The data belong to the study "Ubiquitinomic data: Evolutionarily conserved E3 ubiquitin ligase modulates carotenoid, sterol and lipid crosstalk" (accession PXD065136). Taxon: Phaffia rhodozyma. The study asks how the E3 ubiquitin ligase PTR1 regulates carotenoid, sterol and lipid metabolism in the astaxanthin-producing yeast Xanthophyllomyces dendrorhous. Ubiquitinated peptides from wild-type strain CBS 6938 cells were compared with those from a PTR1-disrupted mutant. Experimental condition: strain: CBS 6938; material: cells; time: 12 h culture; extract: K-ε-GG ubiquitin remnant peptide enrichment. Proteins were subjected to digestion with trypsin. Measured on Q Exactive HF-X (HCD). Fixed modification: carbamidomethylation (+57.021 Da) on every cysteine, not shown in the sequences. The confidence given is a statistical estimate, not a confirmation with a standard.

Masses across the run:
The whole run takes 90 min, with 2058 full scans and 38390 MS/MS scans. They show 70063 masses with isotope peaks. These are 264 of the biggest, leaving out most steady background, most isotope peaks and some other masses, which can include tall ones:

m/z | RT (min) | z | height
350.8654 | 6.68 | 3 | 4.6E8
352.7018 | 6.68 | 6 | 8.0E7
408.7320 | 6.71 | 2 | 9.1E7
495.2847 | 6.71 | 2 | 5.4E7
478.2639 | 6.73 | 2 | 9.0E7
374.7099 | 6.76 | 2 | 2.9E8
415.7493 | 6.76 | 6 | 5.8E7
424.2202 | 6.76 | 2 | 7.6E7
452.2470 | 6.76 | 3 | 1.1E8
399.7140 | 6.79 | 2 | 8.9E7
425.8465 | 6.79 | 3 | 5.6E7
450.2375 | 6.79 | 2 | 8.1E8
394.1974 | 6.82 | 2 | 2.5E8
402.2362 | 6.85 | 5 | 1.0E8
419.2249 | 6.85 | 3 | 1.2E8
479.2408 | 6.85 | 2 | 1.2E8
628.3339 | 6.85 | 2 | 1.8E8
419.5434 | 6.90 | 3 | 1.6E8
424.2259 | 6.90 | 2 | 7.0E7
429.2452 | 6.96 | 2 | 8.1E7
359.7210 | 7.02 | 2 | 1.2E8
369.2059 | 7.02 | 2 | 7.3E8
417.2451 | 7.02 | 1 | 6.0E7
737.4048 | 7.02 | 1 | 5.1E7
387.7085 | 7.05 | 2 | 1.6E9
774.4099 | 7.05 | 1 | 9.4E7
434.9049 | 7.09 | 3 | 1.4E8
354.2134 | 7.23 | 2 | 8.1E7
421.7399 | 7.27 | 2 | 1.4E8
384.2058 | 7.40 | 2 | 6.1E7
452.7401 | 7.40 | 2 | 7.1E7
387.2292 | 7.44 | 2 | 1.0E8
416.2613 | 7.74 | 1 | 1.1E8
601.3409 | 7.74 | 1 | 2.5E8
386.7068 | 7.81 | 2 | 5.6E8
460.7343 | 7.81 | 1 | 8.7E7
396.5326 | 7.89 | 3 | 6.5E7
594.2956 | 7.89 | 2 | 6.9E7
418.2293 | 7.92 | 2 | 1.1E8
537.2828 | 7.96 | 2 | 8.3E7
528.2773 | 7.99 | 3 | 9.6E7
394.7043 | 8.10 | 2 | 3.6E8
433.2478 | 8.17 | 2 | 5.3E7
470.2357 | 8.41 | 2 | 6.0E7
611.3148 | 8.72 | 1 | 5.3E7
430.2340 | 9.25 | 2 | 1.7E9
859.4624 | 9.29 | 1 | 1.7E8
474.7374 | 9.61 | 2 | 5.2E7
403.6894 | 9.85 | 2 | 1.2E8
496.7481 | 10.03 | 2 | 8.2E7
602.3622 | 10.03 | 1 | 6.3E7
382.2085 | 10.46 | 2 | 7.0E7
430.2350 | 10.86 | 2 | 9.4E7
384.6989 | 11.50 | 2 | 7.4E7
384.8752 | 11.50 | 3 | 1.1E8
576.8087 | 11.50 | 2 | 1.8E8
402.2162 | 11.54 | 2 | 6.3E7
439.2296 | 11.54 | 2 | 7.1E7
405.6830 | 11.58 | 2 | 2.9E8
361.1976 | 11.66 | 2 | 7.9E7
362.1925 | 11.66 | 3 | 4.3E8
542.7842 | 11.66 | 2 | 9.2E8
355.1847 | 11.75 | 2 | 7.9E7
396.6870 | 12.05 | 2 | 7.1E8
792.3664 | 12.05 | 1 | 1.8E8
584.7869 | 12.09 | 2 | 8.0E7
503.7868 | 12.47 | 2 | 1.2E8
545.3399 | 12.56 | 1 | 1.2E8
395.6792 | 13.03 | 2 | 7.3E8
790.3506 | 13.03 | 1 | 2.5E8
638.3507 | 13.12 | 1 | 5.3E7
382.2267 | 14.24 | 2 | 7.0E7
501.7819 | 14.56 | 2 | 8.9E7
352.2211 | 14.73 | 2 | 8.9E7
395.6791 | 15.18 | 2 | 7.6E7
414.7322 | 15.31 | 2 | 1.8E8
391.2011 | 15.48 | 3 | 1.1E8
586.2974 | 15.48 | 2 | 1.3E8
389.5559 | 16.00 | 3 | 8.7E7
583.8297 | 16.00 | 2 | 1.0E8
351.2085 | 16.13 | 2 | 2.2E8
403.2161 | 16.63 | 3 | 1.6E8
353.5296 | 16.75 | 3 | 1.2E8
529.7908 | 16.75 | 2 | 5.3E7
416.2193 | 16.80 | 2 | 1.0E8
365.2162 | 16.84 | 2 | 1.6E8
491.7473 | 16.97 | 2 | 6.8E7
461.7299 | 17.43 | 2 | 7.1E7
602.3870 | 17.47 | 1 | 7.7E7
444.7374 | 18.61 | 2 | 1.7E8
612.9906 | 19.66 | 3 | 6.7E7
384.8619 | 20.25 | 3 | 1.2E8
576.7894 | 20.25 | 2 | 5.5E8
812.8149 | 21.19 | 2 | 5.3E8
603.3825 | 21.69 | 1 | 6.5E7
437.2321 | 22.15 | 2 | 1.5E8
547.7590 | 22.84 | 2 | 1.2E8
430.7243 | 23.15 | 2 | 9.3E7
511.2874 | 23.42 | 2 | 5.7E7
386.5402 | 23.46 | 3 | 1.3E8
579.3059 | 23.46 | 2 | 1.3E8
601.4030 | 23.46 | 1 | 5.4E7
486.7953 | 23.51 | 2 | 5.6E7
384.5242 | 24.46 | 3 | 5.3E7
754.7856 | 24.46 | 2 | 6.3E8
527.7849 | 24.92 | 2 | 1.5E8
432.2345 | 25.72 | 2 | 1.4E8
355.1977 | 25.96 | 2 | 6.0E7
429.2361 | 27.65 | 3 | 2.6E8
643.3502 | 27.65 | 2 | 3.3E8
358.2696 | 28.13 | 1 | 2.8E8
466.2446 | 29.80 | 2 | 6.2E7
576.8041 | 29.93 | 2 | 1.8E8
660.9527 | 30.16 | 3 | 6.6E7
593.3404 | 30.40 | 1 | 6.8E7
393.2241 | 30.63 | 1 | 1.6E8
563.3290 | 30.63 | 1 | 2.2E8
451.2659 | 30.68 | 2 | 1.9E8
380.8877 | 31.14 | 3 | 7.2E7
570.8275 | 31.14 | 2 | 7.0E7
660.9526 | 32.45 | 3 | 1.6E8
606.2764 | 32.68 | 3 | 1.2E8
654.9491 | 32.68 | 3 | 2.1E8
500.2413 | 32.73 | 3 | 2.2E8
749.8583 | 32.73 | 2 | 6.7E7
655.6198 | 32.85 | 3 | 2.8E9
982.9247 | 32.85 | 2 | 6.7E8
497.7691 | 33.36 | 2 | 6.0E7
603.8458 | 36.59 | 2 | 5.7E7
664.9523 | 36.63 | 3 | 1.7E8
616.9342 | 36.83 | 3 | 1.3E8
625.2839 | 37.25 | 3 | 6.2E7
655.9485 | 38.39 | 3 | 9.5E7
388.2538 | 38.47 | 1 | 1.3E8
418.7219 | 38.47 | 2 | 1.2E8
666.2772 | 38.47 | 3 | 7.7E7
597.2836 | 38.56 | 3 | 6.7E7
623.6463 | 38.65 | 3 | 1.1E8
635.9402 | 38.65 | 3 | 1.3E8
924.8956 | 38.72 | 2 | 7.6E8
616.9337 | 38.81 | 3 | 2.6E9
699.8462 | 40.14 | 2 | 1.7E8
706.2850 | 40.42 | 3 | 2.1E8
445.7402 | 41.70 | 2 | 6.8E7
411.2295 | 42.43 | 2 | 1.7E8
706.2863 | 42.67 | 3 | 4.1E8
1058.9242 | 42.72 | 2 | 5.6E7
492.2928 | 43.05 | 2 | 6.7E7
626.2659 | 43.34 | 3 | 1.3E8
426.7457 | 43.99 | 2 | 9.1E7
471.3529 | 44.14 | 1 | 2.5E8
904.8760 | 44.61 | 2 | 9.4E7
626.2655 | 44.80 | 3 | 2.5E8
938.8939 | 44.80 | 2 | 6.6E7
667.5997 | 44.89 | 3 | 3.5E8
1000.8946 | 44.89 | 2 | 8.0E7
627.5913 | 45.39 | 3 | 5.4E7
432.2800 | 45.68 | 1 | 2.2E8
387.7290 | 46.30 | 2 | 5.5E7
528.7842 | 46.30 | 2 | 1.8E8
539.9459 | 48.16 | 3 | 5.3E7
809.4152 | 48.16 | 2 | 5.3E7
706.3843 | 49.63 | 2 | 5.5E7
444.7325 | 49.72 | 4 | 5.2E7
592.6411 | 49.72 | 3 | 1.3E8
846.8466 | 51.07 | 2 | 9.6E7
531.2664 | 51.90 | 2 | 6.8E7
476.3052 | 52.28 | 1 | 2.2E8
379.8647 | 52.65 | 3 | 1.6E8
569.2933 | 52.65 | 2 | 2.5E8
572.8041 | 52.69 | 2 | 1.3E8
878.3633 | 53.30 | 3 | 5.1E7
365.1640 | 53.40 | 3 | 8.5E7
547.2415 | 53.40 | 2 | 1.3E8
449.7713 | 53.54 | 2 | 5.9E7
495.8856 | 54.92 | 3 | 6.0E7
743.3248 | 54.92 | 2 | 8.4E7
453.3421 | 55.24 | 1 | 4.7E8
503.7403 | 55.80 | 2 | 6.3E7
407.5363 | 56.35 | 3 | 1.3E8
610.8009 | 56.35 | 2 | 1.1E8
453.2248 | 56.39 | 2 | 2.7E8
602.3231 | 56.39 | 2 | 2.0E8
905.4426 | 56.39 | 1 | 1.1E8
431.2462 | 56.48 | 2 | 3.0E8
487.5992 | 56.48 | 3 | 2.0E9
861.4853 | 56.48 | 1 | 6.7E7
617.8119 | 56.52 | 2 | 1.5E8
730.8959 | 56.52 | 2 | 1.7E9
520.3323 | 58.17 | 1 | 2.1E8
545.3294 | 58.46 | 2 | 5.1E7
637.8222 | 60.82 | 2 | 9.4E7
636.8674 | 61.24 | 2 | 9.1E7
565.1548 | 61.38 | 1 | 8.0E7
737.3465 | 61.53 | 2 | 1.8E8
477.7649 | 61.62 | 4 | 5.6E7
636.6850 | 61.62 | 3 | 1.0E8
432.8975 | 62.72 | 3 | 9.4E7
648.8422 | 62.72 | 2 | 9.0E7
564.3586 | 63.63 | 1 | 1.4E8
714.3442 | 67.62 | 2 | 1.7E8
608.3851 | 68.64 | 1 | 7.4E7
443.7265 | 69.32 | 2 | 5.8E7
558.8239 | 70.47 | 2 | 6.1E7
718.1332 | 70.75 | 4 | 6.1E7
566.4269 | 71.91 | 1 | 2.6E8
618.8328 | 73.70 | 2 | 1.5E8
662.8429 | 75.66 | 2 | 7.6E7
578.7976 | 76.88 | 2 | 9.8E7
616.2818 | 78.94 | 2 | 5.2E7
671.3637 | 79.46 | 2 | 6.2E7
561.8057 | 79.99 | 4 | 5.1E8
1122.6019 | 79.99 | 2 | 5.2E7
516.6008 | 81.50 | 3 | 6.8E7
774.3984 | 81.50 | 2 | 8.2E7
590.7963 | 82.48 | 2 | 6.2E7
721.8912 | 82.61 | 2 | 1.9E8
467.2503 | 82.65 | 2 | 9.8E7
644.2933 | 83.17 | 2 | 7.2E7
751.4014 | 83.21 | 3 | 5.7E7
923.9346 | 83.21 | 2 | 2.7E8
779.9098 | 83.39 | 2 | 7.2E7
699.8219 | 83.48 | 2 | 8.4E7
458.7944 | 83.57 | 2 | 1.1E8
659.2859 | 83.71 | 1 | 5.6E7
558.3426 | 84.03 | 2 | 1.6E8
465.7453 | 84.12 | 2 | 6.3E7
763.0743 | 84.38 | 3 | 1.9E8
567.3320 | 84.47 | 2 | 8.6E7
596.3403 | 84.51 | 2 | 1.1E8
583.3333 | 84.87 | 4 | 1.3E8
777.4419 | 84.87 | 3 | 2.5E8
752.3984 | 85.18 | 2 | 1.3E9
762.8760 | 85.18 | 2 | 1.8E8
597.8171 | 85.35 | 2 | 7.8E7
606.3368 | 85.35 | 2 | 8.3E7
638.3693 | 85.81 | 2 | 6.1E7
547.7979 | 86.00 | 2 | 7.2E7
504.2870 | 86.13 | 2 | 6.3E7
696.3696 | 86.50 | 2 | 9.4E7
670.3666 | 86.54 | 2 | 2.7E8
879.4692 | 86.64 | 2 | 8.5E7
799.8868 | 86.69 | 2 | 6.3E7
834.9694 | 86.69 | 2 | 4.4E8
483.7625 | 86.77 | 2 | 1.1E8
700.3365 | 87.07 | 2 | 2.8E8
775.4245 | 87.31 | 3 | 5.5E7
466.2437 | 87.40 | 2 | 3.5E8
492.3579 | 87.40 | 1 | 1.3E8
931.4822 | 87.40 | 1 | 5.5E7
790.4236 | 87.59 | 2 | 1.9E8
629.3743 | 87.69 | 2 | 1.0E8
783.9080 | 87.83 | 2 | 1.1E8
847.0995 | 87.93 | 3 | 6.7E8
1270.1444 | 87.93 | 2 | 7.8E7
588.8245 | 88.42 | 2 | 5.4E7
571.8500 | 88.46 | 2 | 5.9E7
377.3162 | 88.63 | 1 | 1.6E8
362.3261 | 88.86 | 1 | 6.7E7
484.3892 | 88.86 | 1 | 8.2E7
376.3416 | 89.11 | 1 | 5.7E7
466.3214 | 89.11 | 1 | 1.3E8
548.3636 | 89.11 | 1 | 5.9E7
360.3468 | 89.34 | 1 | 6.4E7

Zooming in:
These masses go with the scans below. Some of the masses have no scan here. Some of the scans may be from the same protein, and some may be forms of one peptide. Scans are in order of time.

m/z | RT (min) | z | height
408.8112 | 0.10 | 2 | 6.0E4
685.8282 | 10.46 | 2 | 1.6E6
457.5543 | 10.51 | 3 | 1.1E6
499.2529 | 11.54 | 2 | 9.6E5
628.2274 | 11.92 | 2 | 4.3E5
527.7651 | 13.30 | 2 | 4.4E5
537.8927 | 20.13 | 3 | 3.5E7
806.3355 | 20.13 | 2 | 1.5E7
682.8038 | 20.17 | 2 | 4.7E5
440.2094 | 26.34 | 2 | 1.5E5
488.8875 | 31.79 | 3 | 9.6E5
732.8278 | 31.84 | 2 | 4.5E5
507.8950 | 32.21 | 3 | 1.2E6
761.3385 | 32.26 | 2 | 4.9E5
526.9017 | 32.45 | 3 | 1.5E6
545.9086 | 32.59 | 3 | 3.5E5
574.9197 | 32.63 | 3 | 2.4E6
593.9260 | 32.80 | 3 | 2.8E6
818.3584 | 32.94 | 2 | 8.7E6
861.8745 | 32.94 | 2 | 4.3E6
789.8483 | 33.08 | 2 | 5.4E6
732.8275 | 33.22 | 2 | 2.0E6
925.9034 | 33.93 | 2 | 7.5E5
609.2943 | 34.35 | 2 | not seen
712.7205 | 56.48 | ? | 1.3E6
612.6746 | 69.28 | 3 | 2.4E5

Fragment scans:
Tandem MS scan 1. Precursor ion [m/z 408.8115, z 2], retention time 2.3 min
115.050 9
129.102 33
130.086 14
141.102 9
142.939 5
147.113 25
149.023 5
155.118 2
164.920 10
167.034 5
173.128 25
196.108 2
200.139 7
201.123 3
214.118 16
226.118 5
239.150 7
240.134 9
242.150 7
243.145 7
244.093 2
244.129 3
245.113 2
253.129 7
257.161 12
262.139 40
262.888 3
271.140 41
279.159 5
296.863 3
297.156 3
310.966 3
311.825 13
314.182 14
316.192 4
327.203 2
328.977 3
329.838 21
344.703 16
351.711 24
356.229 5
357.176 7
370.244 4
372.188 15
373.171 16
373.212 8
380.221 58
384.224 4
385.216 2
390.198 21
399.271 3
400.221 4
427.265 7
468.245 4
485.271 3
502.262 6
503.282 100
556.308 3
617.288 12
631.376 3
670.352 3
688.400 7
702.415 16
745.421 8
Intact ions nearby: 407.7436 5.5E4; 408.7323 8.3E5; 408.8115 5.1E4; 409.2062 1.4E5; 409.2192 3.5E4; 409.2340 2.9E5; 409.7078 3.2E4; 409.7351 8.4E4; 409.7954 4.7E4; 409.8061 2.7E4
Peptide matches: unassigned

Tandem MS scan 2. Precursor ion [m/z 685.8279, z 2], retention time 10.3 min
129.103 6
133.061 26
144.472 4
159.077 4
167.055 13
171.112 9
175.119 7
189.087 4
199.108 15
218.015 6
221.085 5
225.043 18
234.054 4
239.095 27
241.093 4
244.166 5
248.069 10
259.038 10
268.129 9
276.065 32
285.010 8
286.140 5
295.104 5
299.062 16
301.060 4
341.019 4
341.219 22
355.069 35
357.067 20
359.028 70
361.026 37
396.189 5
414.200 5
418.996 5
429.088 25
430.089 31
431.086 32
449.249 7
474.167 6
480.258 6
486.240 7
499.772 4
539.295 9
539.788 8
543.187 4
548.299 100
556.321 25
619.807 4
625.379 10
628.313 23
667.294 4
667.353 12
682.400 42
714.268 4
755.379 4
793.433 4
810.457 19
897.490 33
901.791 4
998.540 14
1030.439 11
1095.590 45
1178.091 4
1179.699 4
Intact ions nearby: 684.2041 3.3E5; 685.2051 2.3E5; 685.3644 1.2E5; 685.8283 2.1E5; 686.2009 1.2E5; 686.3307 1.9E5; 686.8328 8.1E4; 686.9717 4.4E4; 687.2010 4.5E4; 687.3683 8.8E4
Peptide matches:
- DCPTSQGGARPPK (prob. 99%)
Explained peaks:
y(1)-H2O	129.103
int PT-CO	171.112
int TS	189.087
int PT	199.108
y(2)	244.166
a(2)	248.069
int PTS-H2O	268.129
b(2)	276.065
int PTS	286.140
y(3)	341.219
int PTSQ	414.200
y(9)^2	449.249
b(4)	474.167
y(10)^2	499.772
y(11)-H2O^2	539.295
y(11)-NH3^2	539.788
b(5)-H2O	543.187
y(11)^2	548.299
y(12)-NH3^2	619.807
y(6)	625.379
y(12)^2	628.313
y(7)	682.400
y(8)-NH3	793.433
y(8)	810.457
y(9)	897.490
y(10)	998.540
b(10)	1030.439
y(11)	1095.590

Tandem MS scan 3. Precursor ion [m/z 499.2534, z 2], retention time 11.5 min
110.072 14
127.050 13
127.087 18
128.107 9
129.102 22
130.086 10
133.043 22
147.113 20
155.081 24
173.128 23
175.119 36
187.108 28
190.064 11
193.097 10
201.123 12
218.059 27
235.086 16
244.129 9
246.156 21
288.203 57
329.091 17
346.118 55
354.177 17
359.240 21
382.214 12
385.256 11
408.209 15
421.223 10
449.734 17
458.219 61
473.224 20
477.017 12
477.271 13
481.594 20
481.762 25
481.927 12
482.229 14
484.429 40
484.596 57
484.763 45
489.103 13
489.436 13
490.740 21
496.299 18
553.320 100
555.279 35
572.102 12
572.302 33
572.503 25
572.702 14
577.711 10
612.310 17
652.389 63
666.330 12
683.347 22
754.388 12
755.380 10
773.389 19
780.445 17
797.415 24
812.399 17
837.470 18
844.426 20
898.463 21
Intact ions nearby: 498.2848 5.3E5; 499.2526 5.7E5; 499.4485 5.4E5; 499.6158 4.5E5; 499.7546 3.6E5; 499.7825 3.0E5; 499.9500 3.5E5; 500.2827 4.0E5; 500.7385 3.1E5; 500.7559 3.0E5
Peptide matches:
- CGQVGHLAR (prob. 99%)
Explained peaks:
immonium H	110.072
a(1)	133.043
y(1)	175.119
a(2)	190.064
b(2)	218.059
y(2)	246.156
b(3)-NH3	329.091
b(3)	346.118
y(3)	359.240
y(7)-NH3^2	382.214
prec-NH3^2	490.740
y(4)	496.299
y(5)	553.320
y(6)	652.389
y(7)	780.445
y(8)	837.470

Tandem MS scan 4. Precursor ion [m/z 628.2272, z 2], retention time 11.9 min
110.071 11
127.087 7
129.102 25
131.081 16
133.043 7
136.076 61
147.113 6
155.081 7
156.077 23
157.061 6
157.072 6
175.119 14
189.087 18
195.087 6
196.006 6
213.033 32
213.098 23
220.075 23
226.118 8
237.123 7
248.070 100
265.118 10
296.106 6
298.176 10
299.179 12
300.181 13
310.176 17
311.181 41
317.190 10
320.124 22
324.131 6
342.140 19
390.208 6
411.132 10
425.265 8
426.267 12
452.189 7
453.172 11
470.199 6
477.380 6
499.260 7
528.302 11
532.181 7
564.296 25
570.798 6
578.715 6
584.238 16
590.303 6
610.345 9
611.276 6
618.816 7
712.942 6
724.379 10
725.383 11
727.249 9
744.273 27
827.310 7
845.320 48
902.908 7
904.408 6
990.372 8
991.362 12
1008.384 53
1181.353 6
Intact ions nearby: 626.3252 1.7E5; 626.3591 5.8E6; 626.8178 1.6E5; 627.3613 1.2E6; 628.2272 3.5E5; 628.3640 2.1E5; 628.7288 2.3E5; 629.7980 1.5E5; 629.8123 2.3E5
Peptide matches:
- SCYTCNQEGH (prob. 99%)
Explained peaks:
immonium H	110.071
immonium C(cam)	133.043
immonium Y	136.076
y(1)	156.077
y(2)-H2O	195.087
y(2)	213.098
a(2)	220.075
int YT-CO	237.123
b(2)	248.070
int YT	265.118
y(3)-H2O	324.131
y(3)	342.140
b(3)	411.132
y(4)-H2O	452.189
y(4)-NH3	453.172
y(4)	470.199
int CNQE	532.181
y(5)	584.238
y(6)-NH3	727.249
y(6)	744.273
y(7)-H2O	827.310
y(7)	845.320
y(8)-H2O	990.372
y(8)-NH3	991.362
y(8)	1008.384

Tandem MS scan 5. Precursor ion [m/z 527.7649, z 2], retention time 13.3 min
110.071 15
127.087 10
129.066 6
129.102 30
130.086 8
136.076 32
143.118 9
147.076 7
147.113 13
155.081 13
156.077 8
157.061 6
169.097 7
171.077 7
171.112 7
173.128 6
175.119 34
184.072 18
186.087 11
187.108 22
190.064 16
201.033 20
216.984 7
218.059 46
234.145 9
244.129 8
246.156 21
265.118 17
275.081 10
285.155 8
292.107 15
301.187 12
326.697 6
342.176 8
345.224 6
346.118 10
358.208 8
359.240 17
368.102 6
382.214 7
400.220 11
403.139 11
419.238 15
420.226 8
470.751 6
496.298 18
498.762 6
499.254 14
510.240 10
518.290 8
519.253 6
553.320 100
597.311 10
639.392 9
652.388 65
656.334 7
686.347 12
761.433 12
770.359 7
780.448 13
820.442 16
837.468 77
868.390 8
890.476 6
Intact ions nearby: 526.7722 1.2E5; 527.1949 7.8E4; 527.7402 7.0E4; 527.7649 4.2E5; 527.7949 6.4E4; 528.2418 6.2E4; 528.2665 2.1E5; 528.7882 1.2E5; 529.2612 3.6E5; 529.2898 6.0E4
Relative to scan 3, the neutral mass is about 57.02 Da heavier. Shared peaks include that scan's y(1), y(2), y(3), y(4), y(5), y(6), y(7) and y(8). Shifted by that mass: that scan's b(2) to 275.081 (b(3) here), b(3) to 403.139 (b(4) here).
Peptide matches:
- GCGQVGHLAR (prob. 99%)
Explained peaks:
immonium H	110.071
y(1)	175.119
int GQ	186.087
a(2)	190.064
b(2)	218.059
y(2)	246.156
b(3)	275.081
int GQV	285.155
y(6)^2	326.697
int GQVG	342.176
int CGQ	346.118
y(3)	359.240
y(7)-NH3^2	382.214
b(4)	403.139
y(8)^2	419.238
y(4)	496.298
y(9)^2	499.254
prec-NH3^2	519.253
y(5)	553.320
y(6)	652.388
y(7)	780.448
y(8)-NH3	820.442
y(8)	837.468

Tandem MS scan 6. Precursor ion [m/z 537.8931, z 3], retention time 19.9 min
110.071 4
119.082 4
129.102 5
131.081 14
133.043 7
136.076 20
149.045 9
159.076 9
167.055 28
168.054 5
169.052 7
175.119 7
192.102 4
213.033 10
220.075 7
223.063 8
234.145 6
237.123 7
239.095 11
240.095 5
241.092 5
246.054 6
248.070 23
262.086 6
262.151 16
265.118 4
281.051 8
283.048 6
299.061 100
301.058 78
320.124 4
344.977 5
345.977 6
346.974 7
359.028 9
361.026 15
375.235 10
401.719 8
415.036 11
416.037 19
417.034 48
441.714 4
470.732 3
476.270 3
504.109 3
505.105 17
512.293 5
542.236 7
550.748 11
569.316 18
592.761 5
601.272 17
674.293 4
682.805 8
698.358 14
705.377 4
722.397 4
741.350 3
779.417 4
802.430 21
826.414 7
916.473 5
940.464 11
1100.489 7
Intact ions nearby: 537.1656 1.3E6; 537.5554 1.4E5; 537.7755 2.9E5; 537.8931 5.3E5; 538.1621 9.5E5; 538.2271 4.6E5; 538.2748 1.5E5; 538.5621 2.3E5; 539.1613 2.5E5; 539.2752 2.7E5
Relative to scan 4, the neutral mass is about 356.22 Da heavier. Recurring here: that scan's b(2). Moved by the same mass: scan 4's y(1) to 512.293 (y(4) here), y(2) to 569.316 (y(5) here), y(3) to 698.358 (y(6) here), y(4) to 826.414 (y(7) here), y(5) to 940.464 (y(8) here).
Peptide matches:
- SCYTCNQEGHISR (prob. 99%)
Explained peaks:
immonium H	110.071
immonium C(cam)	133.043
immonium Y	136.076
y(1)	175.119
a(2)	220.075
b(2)	248.070
y(2)	262.151
y(3)	375.235
y(8)^2	470.732
y(4)	512.293
y(9)-NH3^2	542.236
y(9)^2	550.748
y(5)	569.316
y(10)-NH3^2	592.761
y(10)^2	601.272
y(11)-NH3^2	674.293
y(11)^2	682.805
y(6)	698.358
y(7)	826.414
y(8)	940.464
y(9)	1100.489
Likely interfering peptide: SANPTQLESK/2 at m/z 537.78, with b(2) 159.076, y(2) 234.145, y(4) 476.270, y(6) 705.377, y(7) 802.430, y(8) 916.473

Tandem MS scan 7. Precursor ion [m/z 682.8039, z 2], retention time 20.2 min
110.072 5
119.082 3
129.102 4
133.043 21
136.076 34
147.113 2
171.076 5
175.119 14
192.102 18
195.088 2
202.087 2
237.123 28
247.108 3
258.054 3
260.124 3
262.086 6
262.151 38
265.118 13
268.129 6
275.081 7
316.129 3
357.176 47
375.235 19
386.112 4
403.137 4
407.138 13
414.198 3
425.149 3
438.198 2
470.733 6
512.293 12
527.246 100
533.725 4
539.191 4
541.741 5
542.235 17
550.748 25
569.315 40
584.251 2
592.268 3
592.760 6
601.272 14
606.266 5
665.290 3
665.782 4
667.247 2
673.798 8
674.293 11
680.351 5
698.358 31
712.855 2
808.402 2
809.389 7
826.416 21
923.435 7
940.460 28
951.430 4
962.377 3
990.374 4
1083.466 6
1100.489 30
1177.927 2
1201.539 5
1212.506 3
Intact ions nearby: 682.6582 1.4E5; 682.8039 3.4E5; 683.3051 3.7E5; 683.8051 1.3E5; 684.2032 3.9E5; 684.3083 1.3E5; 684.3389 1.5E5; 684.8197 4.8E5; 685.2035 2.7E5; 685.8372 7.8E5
Against scan 6, this peptide measures about 247.06 Da lighter. Recurring here: scan 6's y(5), y(6), y(7), y(8), y(8)^2, y(9), y(9)^2 and y(10)^2.
Peptide matches:
- YTCNQEGHISR (prob. 99%)
Explained peaks:
immonium H	110.072
immonium C(cam)	133.043
immonium Y	136.076
y(1)	175.119
int GH	195.088
a(2)	237.123
b(2)-H2O	247.108
int TC	262.086
y(2)	262.151
b(2)	265.118
int CN	275.081
y(3)	375.235
int CNQ	403.137
b(3)-H2O	407.138
b(3)	425.149
y(8)^2	470.733
y(4)	512.293
b(4)	539.191
y(9)-H2O^2	541.741
y(9)-NH3^2	542.235
y(9)^2	550.748
y(5)	569.315
y(10)-H2O^2	592.268
y(10)-NH3^2	592.760
y(10)^2	601.272
b(5)	667.247
prec-H2O^2	673.798
prec-NH3^2	674.293
y(6)-H2O	680.351
y(6)	698.358
y(7)-H2O	808.402
y(7)-NH3	809.389
y(7)	826.416
y(8)-NH3	923.435
y(8)	940.460
a(8)	962.377
b(8)	990.374
y(9)-NH3	1083.466
y(9)	1100.489
y(10)	1201.539

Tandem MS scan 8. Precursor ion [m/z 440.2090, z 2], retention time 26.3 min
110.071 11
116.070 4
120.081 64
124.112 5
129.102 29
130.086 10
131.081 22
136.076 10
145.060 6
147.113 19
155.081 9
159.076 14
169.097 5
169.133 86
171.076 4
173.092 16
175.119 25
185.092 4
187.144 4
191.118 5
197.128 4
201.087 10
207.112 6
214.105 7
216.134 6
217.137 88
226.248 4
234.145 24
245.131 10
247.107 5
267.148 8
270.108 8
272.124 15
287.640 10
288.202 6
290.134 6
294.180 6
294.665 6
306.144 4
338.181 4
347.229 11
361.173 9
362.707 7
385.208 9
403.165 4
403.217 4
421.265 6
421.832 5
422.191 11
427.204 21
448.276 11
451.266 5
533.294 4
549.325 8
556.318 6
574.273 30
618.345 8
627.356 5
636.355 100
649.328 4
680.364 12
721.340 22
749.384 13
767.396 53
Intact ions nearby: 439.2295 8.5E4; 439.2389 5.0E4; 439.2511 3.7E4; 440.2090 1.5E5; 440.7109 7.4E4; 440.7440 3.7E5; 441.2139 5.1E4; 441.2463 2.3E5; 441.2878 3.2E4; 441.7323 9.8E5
Peptide matches:
- SAFFHDR (prob. 90%)
Explained peaks:
immonium H	110.071
immonium F	120.081
a(2)	131.081
b(2)	159.076
y(1)	175.119
y(4)^2	287.640
b(3)	306.144
y(5)^2	361.173
y(3)	427.204
y(4)	574.273
y(5)	721.340
Likely interfering peptide: IMSTTLSK/2 at m/z 440.74, with y(1) 147.113, y(2) 234.145, b(2) 245.131, y(3) 347.229, y(4) 448.276, y(5) 549.325, y(6) 636.355, y(7) 767.396

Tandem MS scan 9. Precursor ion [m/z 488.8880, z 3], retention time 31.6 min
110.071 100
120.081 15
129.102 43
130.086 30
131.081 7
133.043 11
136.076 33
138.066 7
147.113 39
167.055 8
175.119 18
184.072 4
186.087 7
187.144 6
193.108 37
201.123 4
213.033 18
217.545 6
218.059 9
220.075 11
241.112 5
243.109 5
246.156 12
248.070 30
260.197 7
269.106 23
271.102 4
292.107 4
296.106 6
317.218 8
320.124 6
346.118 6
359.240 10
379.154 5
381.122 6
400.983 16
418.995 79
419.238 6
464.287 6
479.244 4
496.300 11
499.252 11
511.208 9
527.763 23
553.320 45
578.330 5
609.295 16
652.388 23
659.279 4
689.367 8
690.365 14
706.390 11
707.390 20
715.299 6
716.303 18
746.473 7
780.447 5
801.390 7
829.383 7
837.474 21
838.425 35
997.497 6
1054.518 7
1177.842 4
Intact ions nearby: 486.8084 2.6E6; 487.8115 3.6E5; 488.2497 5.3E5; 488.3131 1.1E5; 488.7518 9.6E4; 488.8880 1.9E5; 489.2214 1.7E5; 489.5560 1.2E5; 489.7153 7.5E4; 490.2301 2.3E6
Compared with scan 5, the neutral mass is about 410.13 Da heavier. The peaks in common include scan 5's y(3), y(4), y(5), y(6), y(7), y(8), y(8)^2 and y(9)^2.
Peptide matches:
- SCYGCGQVGHLAR (prob. 99%)
Explained peaks:
immonium H	110.071
immonium C(cam)	133.043
immonium Y	136.076
y(1)	175.119
a(2)	220.075
y(2)	246.156
b(2)	248.070
int CGQ	346.118
y(3)	359.240
int CYG	381.122
y(8)^2	419.238
y(4)	496.300
y(9)^2	499.252
y(10)^2	527.763
y(5)	553.320
y(11)^2	609.295
y(6)	652.388
y(7)	780.447
y(8)	837.474
y(9)	997.497
y(10)	1054.518

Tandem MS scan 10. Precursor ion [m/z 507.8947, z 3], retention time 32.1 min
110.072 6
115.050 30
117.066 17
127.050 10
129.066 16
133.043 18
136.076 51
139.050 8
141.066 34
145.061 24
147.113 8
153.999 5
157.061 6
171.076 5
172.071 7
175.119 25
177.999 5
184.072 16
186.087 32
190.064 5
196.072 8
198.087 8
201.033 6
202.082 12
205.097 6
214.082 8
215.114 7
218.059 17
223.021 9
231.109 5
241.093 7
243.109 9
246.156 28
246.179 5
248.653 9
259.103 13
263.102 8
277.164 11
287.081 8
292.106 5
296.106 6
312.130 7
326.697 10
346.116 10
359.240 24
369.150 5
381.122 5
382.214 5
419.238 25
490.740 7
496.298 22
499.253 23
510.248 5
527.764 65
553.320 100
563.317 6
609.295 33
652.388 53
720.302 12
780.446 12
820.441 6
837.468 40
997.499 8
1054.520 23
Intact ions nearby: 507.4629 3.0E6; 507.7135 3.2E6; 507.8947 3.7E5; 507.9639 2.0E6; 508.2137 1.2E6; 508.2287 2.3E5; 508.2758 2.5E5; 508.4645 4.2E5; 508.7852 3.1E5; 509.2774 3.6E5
Against scan 9, this peptide measures about 57.02 Da heavier. Recurring here: that scan's y(7), y(8), y(8)^2, y(9), y(9)^2, y(10), y(10)^2 and y(11)^2.
Peptide matches:
- GSCYGCGQVGHLAR (prob. 99%)
Explained peaks:
immonium H	110.072
a(2)	117.066
b(2)-H2O	127.050
immonium C(cam)	133.043
immonium Y	136.076
b(2)	145.061
y(1)	175.119
int GQ	186.087
int GC-CO	190.064
int GC	218.059
y(2)	246.156
y(4)^2	248.653
y(5)^2	277.164
b(3)-H2O	287.081
y(6)^2	326.697
int CGQ	346.116
y(3)	359.240
int CYG	381.122
y(7)-NH3^2	382.214
y(8)^2	419.238
y(9)-NH3^2	490.740
y(4)	496.298
y(9)^2	499.253
y(10)^2	527.764
y(5)	553.320
y(11)^2	609.295
y(6)	652.388
y(7)	780.446
y(8)-NH3	820.441
y(8)	837.468
y(9)	997.499
y(10)	1054.520

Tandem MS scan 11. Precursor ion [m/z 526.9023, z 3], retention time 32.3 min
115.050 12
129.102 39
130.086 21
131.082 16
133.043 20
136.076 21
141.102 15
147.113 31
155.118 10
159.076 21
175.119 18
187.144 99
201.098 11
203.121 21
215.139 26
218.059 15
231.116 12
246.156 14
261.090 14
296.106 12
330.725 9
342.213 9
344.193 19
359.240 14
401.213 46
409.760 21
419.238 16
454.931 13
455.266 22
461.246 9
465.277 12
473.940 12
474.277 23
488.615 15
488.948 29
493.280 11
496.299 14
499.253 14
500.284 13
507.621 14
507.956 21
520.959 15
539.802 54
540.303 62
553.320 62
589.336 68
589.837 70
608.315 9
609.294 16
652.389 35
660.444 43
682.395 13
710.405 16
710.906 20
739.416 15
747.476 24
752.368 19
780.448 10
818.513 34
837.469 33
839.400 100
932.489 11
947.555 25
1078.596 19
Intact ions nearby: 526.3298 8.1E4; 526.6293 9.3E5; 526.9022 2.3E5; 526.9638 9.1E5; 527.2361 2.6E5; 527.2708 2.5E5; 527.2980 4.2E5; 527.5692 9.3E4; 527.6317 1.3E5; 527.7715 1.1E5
Compared with scan 10, this peptide measures about 57.02 Da heavier. Recurring here: scan 10's y(4), y(5), y(6), y(7), y(8), y(8)^2, y(9)^2 and y(11)^2.
Peptide matches:
- GGSCYGCGQVGHLAR (prob. 99%)
Explained peaks:
b(2)	115.050
immonium C(cam)	133.043
immonium Y	136.076
y(1)	175.119
y(2)	246.156
y(3)-NH3	342.213
y(3)	359.240
y(8)^2	419.238
y(4)	496.299
y(9)^2	499.253
y(5)	553.320
y(11)^2	609.294
y(6)	652.389
y(7)	780.448
y(8)	837.469

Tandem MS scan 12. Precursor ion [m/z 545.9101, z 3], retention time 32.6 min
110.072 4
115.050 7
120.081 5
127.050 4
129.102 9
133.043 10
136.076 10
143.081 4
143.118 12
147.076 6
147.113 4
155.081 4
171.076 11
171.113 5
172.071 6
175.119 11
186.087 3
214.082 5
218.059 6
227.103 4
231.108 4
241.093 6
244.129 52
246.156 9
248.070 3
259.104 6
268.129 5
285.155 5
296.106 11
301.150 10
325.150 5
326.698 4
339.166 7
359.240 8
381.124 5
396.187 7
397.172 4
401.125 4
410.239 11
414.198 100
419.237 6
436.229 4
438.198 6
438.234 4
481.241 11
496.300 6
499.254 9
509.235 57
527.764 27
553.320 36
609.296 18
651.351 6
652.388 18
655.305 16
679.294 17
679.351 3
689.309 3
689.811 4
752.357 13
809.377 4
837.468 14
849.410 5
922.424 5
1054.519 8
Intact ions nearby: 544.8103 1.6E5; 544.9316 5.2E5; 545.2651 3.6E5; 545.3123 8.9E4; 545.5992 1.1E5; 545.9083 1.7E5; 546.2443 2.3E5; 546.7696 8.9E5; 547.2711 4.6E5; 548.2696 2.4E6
Against scan 11, this peptide measures about 57.02 Da heavier. Shared peaks include scan 11's y(3), y(4), y(5), y(6), y(8), y(8)^2, y(9)^2 and y(11)^2.
Peptide matches:
- GGGSCYGCGQVGHLAR (prob. 99%)
Explained peaks:
immonium H	110.072
b(2)	115.050
immonium C(cam)	133.043
immonium Y	136.076
b(3)	172.071
y(1)	175.119
a(4)	231.108
b(4)-H2O	241.093
y(2)	246.156
b(4)	259.104
int GQV	285.155
y(6)^2	326.698
y(3)	359.240
int CYG	381.124
b(5)-H2O	401.125
y(8)^2	419.237
y(4)	496.300
y(9)^2	499.254
y(10)^2	527.764
y(5)	553.320
y(11)^2	609.296
y(6)	652.388
y(12)^2	689.309
y(12)^2 13C	689.811
y(8)	837.468
y(10)	1054.519

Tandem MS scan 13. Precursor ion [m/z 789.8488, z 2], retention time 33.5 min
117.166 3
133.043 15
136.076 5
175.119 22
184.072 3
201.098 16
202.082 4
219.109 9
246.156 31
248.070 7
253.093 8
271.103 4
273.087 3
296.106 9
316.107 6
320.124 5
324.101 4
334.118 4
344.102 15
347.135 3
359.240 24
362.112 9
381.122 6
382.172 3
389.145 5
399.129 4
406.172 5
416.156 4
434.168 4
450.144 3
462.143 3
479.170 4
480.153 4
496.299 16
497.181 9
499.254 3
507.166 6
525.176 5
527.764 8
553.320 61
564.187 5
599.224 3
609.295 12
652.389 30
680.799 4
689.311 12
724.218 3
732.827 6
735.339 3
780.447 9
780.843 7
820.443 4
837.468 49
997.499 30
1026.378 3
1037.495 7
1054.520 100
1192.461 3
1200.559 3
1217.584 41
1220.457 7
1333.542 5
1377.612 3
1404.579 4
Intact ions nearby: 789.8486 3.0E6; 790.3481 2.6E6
The same neutral mass as scan 11, at another charge. The peaks in common include scan 11's y(3), y(4), y(5), y(6), y(7), y(8), y(9)^2 and y(11)^2.
Peptide matches:
- GGSCYGCGQVGHLAR (prob. 99%)
Explained peaks:
immonium C(cam)	133.043
immonium Y	136.076
y(1)	175.119
b(3)-H2O	184.072
b(3)	202.082
y(2)	246.156
int SC	248.070
int CY-CO	296.106
int CY	324.101
a(4)	334.118
b(4)-H2O	344.102
y(3)	359.240
b(4)	362.112
int CYG	381.122
y(4)	496.299
a(5)	497.181
y(9)^2	499.254
b(5)-H2O	507.166
b(5)	525.176
y(10)^2	527.764
y(5)	553.320
b(6)-H2O	564.187
y(11)^2	609.295
y(6)	652.389
y(12)-NH3^2	680.799
y(12)^2	689.311
b(7)-H2O	724.218
y(13)^2	732.827
y(7)	780.447
prec-H2O^2	780.843
y(8)-NH3	820.443
y(8)	837.468
y(9)	997.499
b(10)	1026.378
y(10)-NH3	1037.495
y(10)	1054.520
a(12)	1192.461
y(11)-NH3	1200.559
y(11)	1217.584
b(12)	1220.457
b(13)	1333.542
y(12)	1377.612
b(14)	1404.579

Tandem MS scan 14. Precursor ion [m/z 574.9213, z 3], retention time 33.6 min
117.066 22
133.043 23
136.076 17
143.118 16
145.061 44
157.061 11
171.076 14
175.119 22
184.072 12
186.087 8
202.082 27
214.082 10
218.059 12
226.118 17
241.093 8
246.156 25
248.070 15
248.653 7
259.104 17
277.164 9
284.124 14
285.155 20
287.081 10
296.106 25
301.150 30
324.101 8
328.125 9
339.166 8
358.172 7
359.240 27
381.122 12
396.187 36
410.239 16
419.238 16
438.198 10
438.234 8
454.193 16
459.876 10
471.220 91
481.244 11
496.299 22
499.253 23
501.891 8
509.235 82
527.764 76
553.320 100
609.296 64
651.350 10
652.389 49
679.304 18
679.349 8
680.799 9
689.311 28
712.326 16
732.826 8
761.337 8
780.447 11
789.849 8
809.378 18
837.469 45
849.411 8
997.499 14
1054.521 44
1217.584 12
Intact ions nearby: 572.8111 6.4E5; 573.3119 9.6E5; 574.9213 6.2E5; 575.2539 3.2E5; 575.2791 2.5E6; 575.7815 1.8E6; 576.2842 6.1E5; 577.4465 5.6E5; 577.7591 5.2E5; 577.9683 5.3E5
Relative to scan 12, the neutral mass is about 87.03 Da heavier. The peaks in common include that scan's y(6), y(8), y(8)^2, y(9)^2, y(10), y(10)^2, y(11)^2 and y(12)^2. Moved by the same mass: scan 12's b(2) to 202.082 (b(3) here), b(3) to 259.104 (b(4) here).
Peptide matches:
- SGGGSCYGCGQVGHLAR (prob. 99%)
Explained peaks:
a(2)	117.066
immonium C(cam)	133.043
immonium Y	136.076
b(2)	145.061
y(1)	175.119
b(3)-H2O	184.072
int GQ	186.087
b(3)	202.082
int GC	218.059
b(4)-H2O	241.093
y(2)	246.156
int SC	248.070
y(4)^2	248.653
b(4)	259.104
y(5)^2	277.164
int GQV	285.155
int CY-CO	296.106
int CY	324.101
b(5)-H2O	328.125
y(3)	359.240
int CYG	381.122
y(8)^2	419.238
y(4)	496.299
y(9)^2	499.253
y(10)^2	527.764
y(5)	553.320
y(11)^2	609.296
y(6)	652.389
y(12)-NH3^2	680.799
y(12)^2	689.311
y(13)^2	732.826
y(14)^2	761.337
y(7)	780.447
y(15)^2	789.849
y(8)	837.469
y(9)	997.499
y(10)	1054.521
y(11)	1217.584

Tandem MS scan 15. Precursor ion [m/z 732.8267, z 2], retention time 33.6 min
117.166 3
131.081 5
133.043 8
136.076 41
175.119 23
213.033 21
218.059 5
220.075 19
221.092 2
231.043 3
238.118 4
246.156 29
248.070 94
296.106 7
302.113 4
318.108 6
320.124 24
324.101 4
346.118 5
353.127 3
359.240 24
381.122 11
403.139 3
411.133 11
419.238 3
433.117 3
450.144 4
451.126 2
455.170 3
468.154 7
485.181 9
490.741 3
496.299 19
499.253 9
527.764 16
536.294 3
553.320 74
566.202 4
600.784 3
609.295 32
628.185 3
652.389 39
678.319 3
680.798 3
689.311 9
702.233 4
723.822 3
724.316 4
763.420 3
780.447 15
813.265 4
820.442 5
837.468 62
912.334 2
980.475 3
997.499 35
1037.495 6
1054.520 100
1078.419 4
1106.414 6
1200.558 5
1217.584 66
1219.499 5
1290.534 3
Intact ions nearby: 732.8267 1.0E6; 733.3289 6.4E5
The same neutral mass as scan 9, at another charge, but 2 min later. The peaks in common include scan 9's y(7), y(8), y(8)^2, y(9), y(9)^2, y(10), y(10)^2 and y(11)^2.
Peptide matches:
- SCYGCGQVGHLAR (prob. 99%)
Explained peaks:
immonium C(cam)	133.043
immonium Y	136.076
y(1)	175.119
int GC	218.059
a(2)	220.075
int YG	221.092
y(2)	246.156
b(2)	248.070
int CY-CO	296.106
int CY	324.101
int CGQ	346.118
y(3)	359.240
int CYG	381.122
int GCGQ	403.139
b(3)	411.133
y(8)^2	419.238
b(4)-H2O	450.144
b(4)	468.154
y(9)-NH3^2	490.741
y(4)	496.299
y(9)^2	499.253
y(10)^2	527.764
y(5)-NH3	536.294
y(5)	553.320
y(11)-NH3^2	600.784
y(11)^2	609.295
b(5)	628.185
y(6)	652.389
y(12)-NH3^2	680.798
y(12)^2	689.311
prec-H2O^2	723.822
prec-NH3^2	724.316
y(7)-NH3	763.420
y(7)	780.447
b(7)	813.265
y(8)-NH3	820.442
y(8)	837.468
b(8)	912.334
y(9)-NH3	980.475
y(9)	997.499
y(10)-NH3	1037.495
y(10)	1054.520
a(10)	1078.419
b(10)	1106.414
y(11)-NH3	1200.558
y(11)	1217.584
b(11)	1219.499
b(12)	1290.534

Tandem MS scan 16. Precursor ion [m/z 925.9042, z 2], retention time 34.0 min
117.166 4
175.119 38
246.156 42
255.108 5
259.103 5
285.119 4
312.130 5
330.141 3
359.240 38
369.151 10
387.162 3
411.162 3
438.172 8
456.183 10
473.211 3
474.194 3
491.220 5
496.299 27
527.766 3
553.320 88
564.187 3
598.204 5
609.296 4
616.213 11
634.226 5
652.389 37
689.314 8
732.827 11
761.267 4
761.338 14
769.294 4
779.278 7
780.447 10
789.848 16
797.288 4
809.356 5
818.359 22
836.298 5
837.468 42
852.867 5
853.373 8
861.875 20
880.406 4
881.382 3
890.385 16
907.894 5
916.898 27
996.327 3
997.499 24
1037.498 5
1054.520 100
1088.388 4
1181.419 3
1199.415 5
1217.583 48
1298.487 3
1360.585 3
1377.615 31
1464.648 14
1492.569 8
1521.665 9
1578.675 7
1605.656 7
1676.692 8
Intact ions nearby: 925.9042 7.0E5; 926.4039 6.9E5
Against scan 14, the neutral mass is about 128.05 Da heavier. Shared peaks include that scan's y(10), y(10)^2, y(11), y(11)^2, y(12)^2, y(13)^2, y(14)^2 and y(15)^2. Shifted by that mass: scan 14's b(3) to 330.141 (b(5) here), b(4) to 387.162 (b(6) here).
Peptide matches:
- AGSGGGSCYGCGQVGHLAR (prob. 99%)
Explained peaks:
y(1)	175.119
y(2)	246.156
b(4)-H2O	255.108
int GSGG	259.103
b(5)-H2O	312.130
b(5)	330.141
y(3)	359.240
b(6)-H2O	369.151
b(6)	387.162
b(7)-H2O	456.183
b(7)	474.194
y(4)	496.299
y(10)^2	527.766
y(5)	553.320
y(11)^2	609.296
b(8)-H2O	616.213
b(8)	634.226
y(6)	652.389
y(12)^2	689.314
y(13)^2	732.827
y(14)^2	761.338
a(9)	769.294
b(9)-H2O	779.278
y(7)	780.447
y(15)^2	789.848
b(9)	797.288
y(16)-H2O^2	809.356
y(16)^2	818.359
b(10)-H2O	836.298
y(8)	837.468
y(17)-H2O^2	852.867
y(17)-H2O^2 13C	853.373
y(17)^2	861.875
y(18)-H2O^2	881.382
y(18)^2	890.385
prec-H2O^2	916.898
b(11)-H2O	996.327
y(9)	997.499
y(10)-NH3	1037.498
y(10)	1054.520
b(13)-H2O	1181.419
b(13)	1199.415
y(11)	1217.583
b(14)	1298.487
y(12)-NH3	1360.585
y(12)	1377.615
y(13)	1464.648
b(16)	1492.569
y(14)	1521.665
b(17)	1605.656
b(18)	1676.692

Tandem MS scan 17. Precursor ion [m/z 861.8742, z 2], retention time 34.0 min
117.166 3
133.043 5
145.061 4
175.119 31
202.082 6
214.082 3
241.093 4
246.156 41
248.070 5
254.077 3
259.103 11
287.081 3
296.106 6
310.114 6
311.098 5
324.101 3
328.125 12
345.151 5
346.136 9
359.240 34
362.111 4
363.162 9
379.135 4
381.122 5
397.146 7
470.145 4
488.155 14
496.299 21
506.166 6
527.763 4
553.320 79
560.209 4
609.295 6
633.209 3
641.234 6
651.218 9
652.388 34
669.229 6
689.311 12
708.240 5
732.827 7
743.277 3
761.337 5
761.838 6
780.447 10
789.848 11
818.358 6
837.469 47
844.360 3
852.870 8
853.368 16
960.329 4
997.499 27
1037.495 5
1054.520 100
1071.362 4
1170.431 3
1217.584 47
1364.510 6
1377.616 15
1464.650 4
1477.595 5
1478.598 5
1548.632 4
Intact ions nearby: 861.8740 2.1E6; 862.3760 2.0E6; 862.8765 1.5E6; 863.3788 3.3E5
Same neutral mass as scan 14, in a different charge state and at about the same time. Shared peaks include scan 14's y(10), y(10)^2, y(11), y(11)^2, y(12)^2, y(13)^2, y(14)^2 and y(15)^2.
Peptide matches:
- SGGGSCYGCGQVGHLAR (prob. 99%)
Explained peaks:
immonium C(cam)	133.043
b(2)	145.061
y(1)	175.119
b(3)	202.082
b(4)-H2O	241.093
y(2)	246.156
int SC	248.070
b(4)	259.103
int CY-CO	296.106
int CY	324.101
b(5)-H2O	328.125
b(5)	346.136
y(3)	359.240
int GGSC	362.111
int CYG	381.122
b(6)-H2O	488.155
y(4)	496.299
b(6)	506.166
y(10)^2	527.763
y(5)	553.320
y(11)^2	609.295
a(7)	641.234
b(7)-H2O	651.218
y(6)	652.388
b(7)	669.229
y(12)^2	689.311
b(8)-H2O	708.240
y(13)^2	732.827
y(14)^2	761.337
y(14)^2 13C	761.838
y(7)	780.447
y(15)^2	789.848
y(16)^2	818.358
y(8)	837.469
prec-H2O^2	852.870
prec-NH3^2	853.368
y(9)	997.499
y(10)-NH3	1037.495
y(10)	1054.520
b(11)	1071.362
b(12)	1170.431
y(11)	1217.584
b(14)	1364.510
y(12)	1377.616
y(13)	1464.650
b(15)	1477.595
b(15) 13C	1478.598
b(16)	1548.632

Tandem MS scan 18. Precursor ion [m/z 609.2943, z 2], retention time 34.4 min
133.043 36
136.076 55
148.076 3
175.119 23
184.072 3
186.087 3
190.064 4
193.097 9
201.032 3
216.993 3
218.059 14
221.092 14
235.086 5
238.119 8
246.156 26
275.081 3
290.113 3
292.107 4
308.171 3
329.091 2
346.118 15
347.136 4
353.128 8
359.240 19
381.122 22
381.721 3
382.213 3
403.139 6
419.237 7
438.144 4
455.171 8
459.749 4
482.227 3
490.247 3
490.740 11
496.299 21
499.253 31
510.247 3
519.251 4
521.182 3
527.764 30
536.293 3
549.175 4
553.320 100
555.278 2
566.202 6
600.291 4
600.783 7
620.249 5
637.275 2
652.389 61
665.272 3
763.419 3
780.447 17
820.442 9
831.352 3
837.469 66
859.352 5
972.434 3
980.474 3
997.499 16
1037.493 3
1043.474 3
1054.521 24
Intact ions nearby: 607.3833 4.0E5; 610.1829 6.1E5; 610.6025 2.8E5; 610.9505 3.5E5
Against scan 5, this peptide measures about 163.06 Da heavier. Recurring here: that scan's y(3), y(4), y(5), y(6), y(7), y(8), y(8)^2 and y(9)^2. Shifted by that mass: scan 5's b(2) to 381.122 (b(3) here), b(3) to 438.144 (b(4) here), b(4) to 566.202 (b(5) here).
Peptide matches:
- YGCGQVGHLAR (prob. 99%)
Explained peaks:
immonium C(cam)	133.043
immonium Y	136.076
y(1)	175.119
int GQ	186.087
int GC-CO	190.064
a(2)	193.097
int GC	218.059
b(2)	221.092
y(2)	246.156
int GCG	275.081
int GHL	308.171
int CGQ	346.118
a(3)	353.128
y(3)	359.240
b(3)	381.122
y(7)-NH3^2	382.213
int GCGQ	403.139
y(8)^2	419.237
b(4)	438.144
y(9)-NH3^2	490.740
y(4)	496.299
y(9)^2	499.253
y(10)-NH3^2	519.251
y(10)^2	527.764
y(5)-NH3	536.293
b(5)-NH3	549.175
y(5)	553.320
b(5)	566.202
prec-H2O^2	600.291
prec-NH3^2	600.783
a(6)	637.275
y(6)	652.389
b(6)	665.272
y(7)-NH3	763.419
y(7)	780.447
y(8)-NH3	820.442
a(8)	831.352
y(8)	837.469
b(8)	859.352
b(9)	972.434
y(9)-NH3	980.474
y(9)	997.499
y(10)-NH3	1037.493
b(10)	1043.474
y(10)	1054.521

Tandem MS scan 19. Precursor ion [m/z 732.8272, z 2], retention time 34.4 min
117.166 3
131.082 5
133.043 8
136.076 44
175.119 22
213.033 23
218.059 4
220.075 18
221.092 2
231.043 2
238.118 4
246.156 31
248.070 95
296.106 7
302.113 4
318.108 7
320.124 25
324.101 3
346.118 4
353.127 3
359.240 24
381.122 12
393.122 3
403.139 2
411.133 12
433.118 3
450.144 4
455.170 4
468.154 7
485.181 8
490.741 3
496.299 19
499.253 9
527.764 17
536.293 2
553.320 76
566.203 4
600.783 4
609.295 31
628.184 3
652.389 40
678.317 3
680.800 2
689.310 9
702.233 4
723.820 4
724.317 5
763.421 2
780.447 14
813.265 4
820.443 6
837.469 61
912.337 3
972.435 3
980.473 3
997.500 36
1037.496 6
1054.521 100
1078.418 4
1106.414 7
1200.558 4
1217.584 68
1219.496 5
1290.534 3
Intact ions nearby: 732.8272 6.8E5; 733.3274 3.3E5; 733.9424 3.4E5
The same precursor as scan 15. The peaks in common include scan 15's y(8), y(9), y(9)^2, y(10), y(10)^2, y(11), y(11)^2 and y(12)^2.
Peptide matches:
- SCYGCGQVGHLAR (prob. 99%)
Explained peaks:
immonium C(cam)	133.043
immonium Y	136.076
y(1)	175.119
int GC	218.059
a(2)	220.075
int YG	221.092
y(2)	246.156
b(2)	248.070
int CY-CO	296.106
int CY	324.101
int CGQ	346.118
y(3)	359.240
int CYG	381.122
b(3)-H2O	393.122
int GCGQ	403.139
b(3)	411.133
b(4)-H2O	450.144
b(4)	468.154
y(9)-NH3^2	490.741
y(4)	496.299
y(9)^2	499.253
y(10)^2	527.764
y(5)-NH3	536.293
y(5)	553.320
y(11)-NH3^2	600.783
y(11)^2	609.295
b(5)	628.184
y(6)	652.389
y(12)-NH3^2	680.800
y(12)^2	689.310
prec-H2O^2	723.820
prec-NH3^2	724.317
y(7)-NH3	763.421
y(7)	780.447
b(7)	813.265
y(8)-NH3	820.443
y(8)	837.469
b(8)	912.337
y(9)-NH3	980.473
y(9)	997.500
y(10)-NH3	1037.496
y(10)	1054.521
a(10)	1078.418
b(10)	1106.414
y(11)-NH3	1200.558
y(11)	1217.584
b(11)	1219.496
b(12)	1290.534

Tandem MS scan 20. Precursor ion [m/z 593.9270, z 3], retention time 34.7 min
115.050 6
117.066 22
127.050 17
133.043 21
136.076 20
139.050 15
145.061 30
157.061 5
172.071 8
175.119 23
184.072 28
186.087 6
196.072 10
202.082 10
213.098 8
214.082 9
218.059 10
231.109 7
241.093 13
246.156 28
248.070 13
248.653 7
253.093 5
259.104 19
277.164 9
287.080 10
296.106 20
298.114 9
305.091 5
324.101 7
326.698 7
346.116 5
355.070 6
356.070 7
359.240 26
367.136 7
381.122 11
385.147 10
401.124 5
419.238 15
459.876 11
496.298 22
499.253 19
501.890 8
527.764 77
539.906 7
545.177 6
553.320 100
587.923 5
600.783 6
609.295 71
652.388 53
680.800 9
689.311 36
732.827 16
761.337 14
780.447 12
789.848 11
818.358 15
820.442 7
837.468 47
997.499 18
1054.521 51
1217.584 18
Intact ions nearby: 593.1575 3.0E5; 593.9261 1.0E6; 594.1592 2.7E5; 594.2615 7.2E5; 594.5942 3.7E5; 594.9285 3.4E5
Relative to scan 14, the neutral mass is about 57.02 Da heavier. Recurring here: that scan's y(10), y(10)^2, y(11), y(11)^2, y(12)^2, y(13)^2, y(14)^2 and y(15)^2. Shifted by that mass: that scan's b(2) to 202.082 (b(3) here), b(3) to 259.104 (b(4) here).
Peptide matches:
- GSGGGSCYGCGQVGHLAR (prob. 99%)
Explained peaks:
int GG	115.050
a(2)	117.066
b(2)-H2O	127.050
immonium C(cam)	133.043
immonium Y	136.076
b(2)	145.061
int GGG	172.071
y(1)	175.119
b(3)-H2O	184.072
int GQ	186.087
b(3)	202.082
int GC	218.059
a(4)	231.109
b(4)-H2O	241.093
y(2)	246.156
int SC	248.070
y(4)^2	248.653
b(4)	259.104
y(5)^2	277.164
int GSC-H2O	287.080
int CY-CO	296.106
b(5)-H2O	298.114
int GSC	305.091
int CY	324.101
y(6)^2	326.698
int CGQ	346.116
y(3)	359.240
int CYG	381.122
b(6)-H2O	385.147
y(8)^2	419.238
y(4)	496.298
y(9)^2	499.253
y(10)^2	527.764
b(7)-H2O	545.177
y(5)	553.320
prec-H2O^3	587.923
y(11)-NH3^2	600.783
y(11)^2	609.295
y(6)	652.388
y(12)-NH3^2	680.800
y(12)^2	689.311
y(13)^2	732.827
y(14)^2	761.337
y(7)	780.447
y(15)^2	789.848
y(16)^2	818.358
y(8)-NH3	820.442
y(8)	837.468
y(9)	997.499
y(10)	1054.521
y(11)	1217.584

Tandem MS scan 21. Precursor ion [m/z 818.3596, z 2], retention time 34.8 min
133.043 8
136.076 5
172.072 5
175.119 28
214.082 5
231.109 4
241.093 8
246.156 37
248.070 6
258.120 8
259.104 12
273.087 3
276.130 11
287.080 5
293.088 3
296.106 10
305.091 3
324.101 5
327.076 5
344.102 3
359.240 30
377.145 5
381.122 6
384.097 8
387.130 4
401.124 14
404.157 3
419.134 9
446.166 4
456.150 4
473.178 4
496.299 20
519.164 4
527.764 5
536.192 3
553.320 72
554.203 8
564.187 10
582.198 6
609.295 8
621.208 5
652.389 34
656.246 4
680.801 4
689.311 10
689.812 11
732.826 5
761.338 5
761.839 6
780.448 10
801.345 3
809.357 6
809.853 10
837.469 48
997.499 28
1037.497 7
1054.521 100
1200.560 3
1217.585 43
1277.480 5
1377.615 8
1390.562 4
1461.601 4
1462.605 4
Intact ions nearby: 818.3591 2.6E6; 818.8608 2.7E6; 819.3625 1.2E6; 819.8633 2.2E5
Same neutral mass as scan 12, at another charge, but 2 min later. Shared peaks include scan 12's y(4), y(5), y(6), y(8), y(10), y(10)^2, y(11)^2 and y(12)^2.
Peptide matches:
- GGGSCYGCGQVGHLAR (prob. 99%)
Explained peaks:
immonium C(cam)	133.043
immonium Y	136.076
b(3)	172.072
y(1)	175.119
a(4)	231.109
b(4)-H2O	241.093
y(2)	246.156
int SC	248.070
b(4)	259.104
int GSC-H2O	287.080
int CY-CO	296.106
int GSC	305.091
int CY	324.101
y(3)	359.240
int CYG	381.122
b(5)-H2O	401.124
b(5)	419.134
y(4)	496.299
y(10)^2	527.764
y(5)	553.320
a(6)	554.203
b(6)-H2O	564.187
b(6)	582.198
y(11)^2	609.295
b(7)-H2O	621.208
y(6)	652.389
y(12)-NH3^2	680.801
y(12)^2	689.311
y(12)^2 13C	689.812
y(13)^2	732.826
y(14)^2	761.338
y(14)^2 13C	761.839
y(7)	780.448
prec-H2O^2	809.357
prec-NH3^2	809.853
y(8)	837.469
y(9)	997.499
y(10)-NH3	1037.497
y(10)	1054.521
y(11)-NH3	1200.560
y(11)	1217.585
b(13)	1277.480
y(12)	1377.615
b(14)	1390.562
b(15)	1461.601
b(15) 13C	1462.605

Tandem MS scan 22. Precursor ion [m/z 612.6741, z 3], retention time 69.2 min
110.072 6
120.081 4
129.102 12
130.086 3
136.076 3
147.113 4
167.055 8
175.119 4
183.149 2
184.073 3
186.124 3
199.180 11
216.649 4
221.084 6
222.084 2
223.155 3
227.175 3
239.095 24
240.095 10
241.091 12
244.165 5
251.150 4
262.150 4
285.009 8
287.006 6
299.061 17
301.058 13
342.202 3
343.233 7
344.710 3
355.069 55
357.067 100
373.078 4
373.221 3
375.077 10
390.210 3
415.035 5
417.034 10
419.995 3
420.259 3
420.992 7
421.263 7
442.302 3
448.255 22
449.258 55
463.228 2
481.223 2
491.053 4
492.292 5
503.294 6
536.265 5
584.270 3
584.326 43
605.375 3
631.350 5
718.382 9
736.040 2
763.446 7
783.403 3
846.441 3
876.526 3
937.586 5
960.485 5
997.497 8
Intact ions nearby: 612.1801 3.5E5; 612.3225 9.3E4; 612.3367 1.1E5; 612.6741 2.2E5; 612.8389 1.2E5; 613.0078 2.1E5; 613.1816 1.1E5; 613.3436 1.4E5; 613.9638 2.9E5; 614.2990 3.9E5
Peptide matches:
- HLLQITGLNQSQLQSR (prob. 90%)
Explained peaks:
immonium H	110.072
y(1)	175.119
a(2)	223.155
b(2)	251.150
y(2)	262.150
b(6)-H2O^2	344.710
b(7)-H2O^2	373.221
y(3)	390.210
b(4)	492.292
y(4)	503.294
b(5)	605.375
y(5)	631.350
y(6)	718.382
b(7)	763.446
y(7)	846.441
b(8)	876.526
y(8)	960.485
Likely interfering peptide: IIDVNYYPVK/2 at m/z 612.34, with y(1) 147.113, b(2) 227.175, b(3) 342.202, y(3) 343.233, y(6) 783.403, y(8) 997.497

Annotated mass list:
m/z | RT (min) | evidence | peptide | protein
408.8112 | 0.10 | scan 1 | unlabelled | -
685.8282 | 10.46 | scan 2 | DCPTSQGGARPPK | Zinc knuckle domain protein (A0A0F7SHP6)
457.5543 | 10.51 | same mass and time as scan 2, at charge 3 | DCPTSQGGARPPK | Zinc knuckle domain protein (A0A0F7SHP6)
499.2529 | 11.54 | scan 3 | CGQVGHLAR | Zinc knuckle domain protein (A0A0F7SHP6)
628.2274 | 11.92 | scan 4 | SCYTCNQEGH | Zinc knuckle domain protein (A0A0F7SHP6)
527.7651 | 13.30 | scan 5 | GCGQVGHLAR | Zinc knuckle domain protein (A0A0F7SHP6)
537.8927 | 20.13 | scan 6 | SCYTCNQEGHISR | Zinc knuckle domain protein (A0A0F7SHP6)
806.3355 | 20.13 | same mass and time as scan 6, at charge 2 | SCYTCNQEGHISR | Zinc knuckle domain protein (A0A0F7SHP6)
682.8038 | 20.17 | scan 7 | YTCNQEGHISR | Zinc knuckle domain protein (A0A0F7SHP6)
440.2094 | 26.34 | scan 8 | SAFFHDR | BAG domain (A0A0F7SIK6)
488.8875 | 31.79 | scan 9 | SCYGCGQVGHLAR | Zinc knuckle domain protein (A0A0F7SHP6)
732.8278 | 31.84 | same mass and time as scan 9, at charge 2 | SCYGCGQVGHLAR | Zinc knuckle domain protein (A0A0F7SHP6)
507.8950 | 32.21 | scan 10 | GSCYGCGQVGHLAR | Zinc knuckle domain protein (A0A0F7SHP6)
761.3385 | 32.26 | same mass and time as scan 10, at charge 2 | GSCYGCGQVGHLAR | Zinc knuckle domain protein (A0A0F7SHP6)
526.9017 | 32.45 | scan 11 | GGSCYGCGQVGHLAR | Zinc knuckle domain protein (A0A0F7SHP6)
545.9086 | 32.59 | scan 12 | GGGSCYGCGQVGHLAR | Zinc knuckle domain protein (A0A0F7SHP6)
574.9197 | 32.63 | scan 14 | SGGGSCYGCGQVGHLAR | Zinc knuckle domain protein (A0A0F7SHP6)
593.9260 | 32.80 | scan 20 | GSGGGSCYGCGQVGHLAR | Zinc knuckle domain protein (A0A0F7SHP6)
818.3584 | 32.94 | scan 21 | GGGSCYGCGQVGHLAR | Zinc knuckle domain protein (A0A0F7SHP6)
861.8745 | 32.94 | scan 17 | SGGGSCYGCGQVGHLAR | Zinc knuckle domain protein (A0A0F7SHP6)
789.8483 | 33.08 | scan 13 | GGSCYGCGQVGHLAR | Zinc knuckle domain protein (A0A0F7SHP6)
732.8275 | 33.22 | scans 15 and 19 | SCYGCGQVGHLAR | Zinc knuckle domain protein (A0A0F7SHP6)
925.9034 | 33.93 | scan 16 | AGSGGGSCYGCGQVGHLAR | Zinc knuckle domain protein (A0A0F7SHP6)
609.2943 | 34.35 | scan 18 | YGCGQVGHLAR | Zinc knuckle domain protein (A0A0F7SHP6)
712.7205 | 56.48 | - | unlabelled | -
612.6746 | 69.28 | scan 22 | HLLQITGLNQSQLQSR | BAG domain (A0A0F7SIK6)

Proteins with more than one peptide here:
- Scans 2, 3, 4, 5, 6, 7, 9, 10, 11, 12, 13, 14, 15, 16, 17, 18, 19, 20 and 21: 14 peptides of Zinc knuckle domain protein (A0A0F7SHP6, Phaffia rhodozyma). These scans cover residues 134-178 of its 187 residues.
- Scans 8 and 22: 2 peptides of BAG domain (A0A0F7SIK6, Phaffia rhodozyma). These scans cover residues 210-216 and 229-244 of its 698 residues.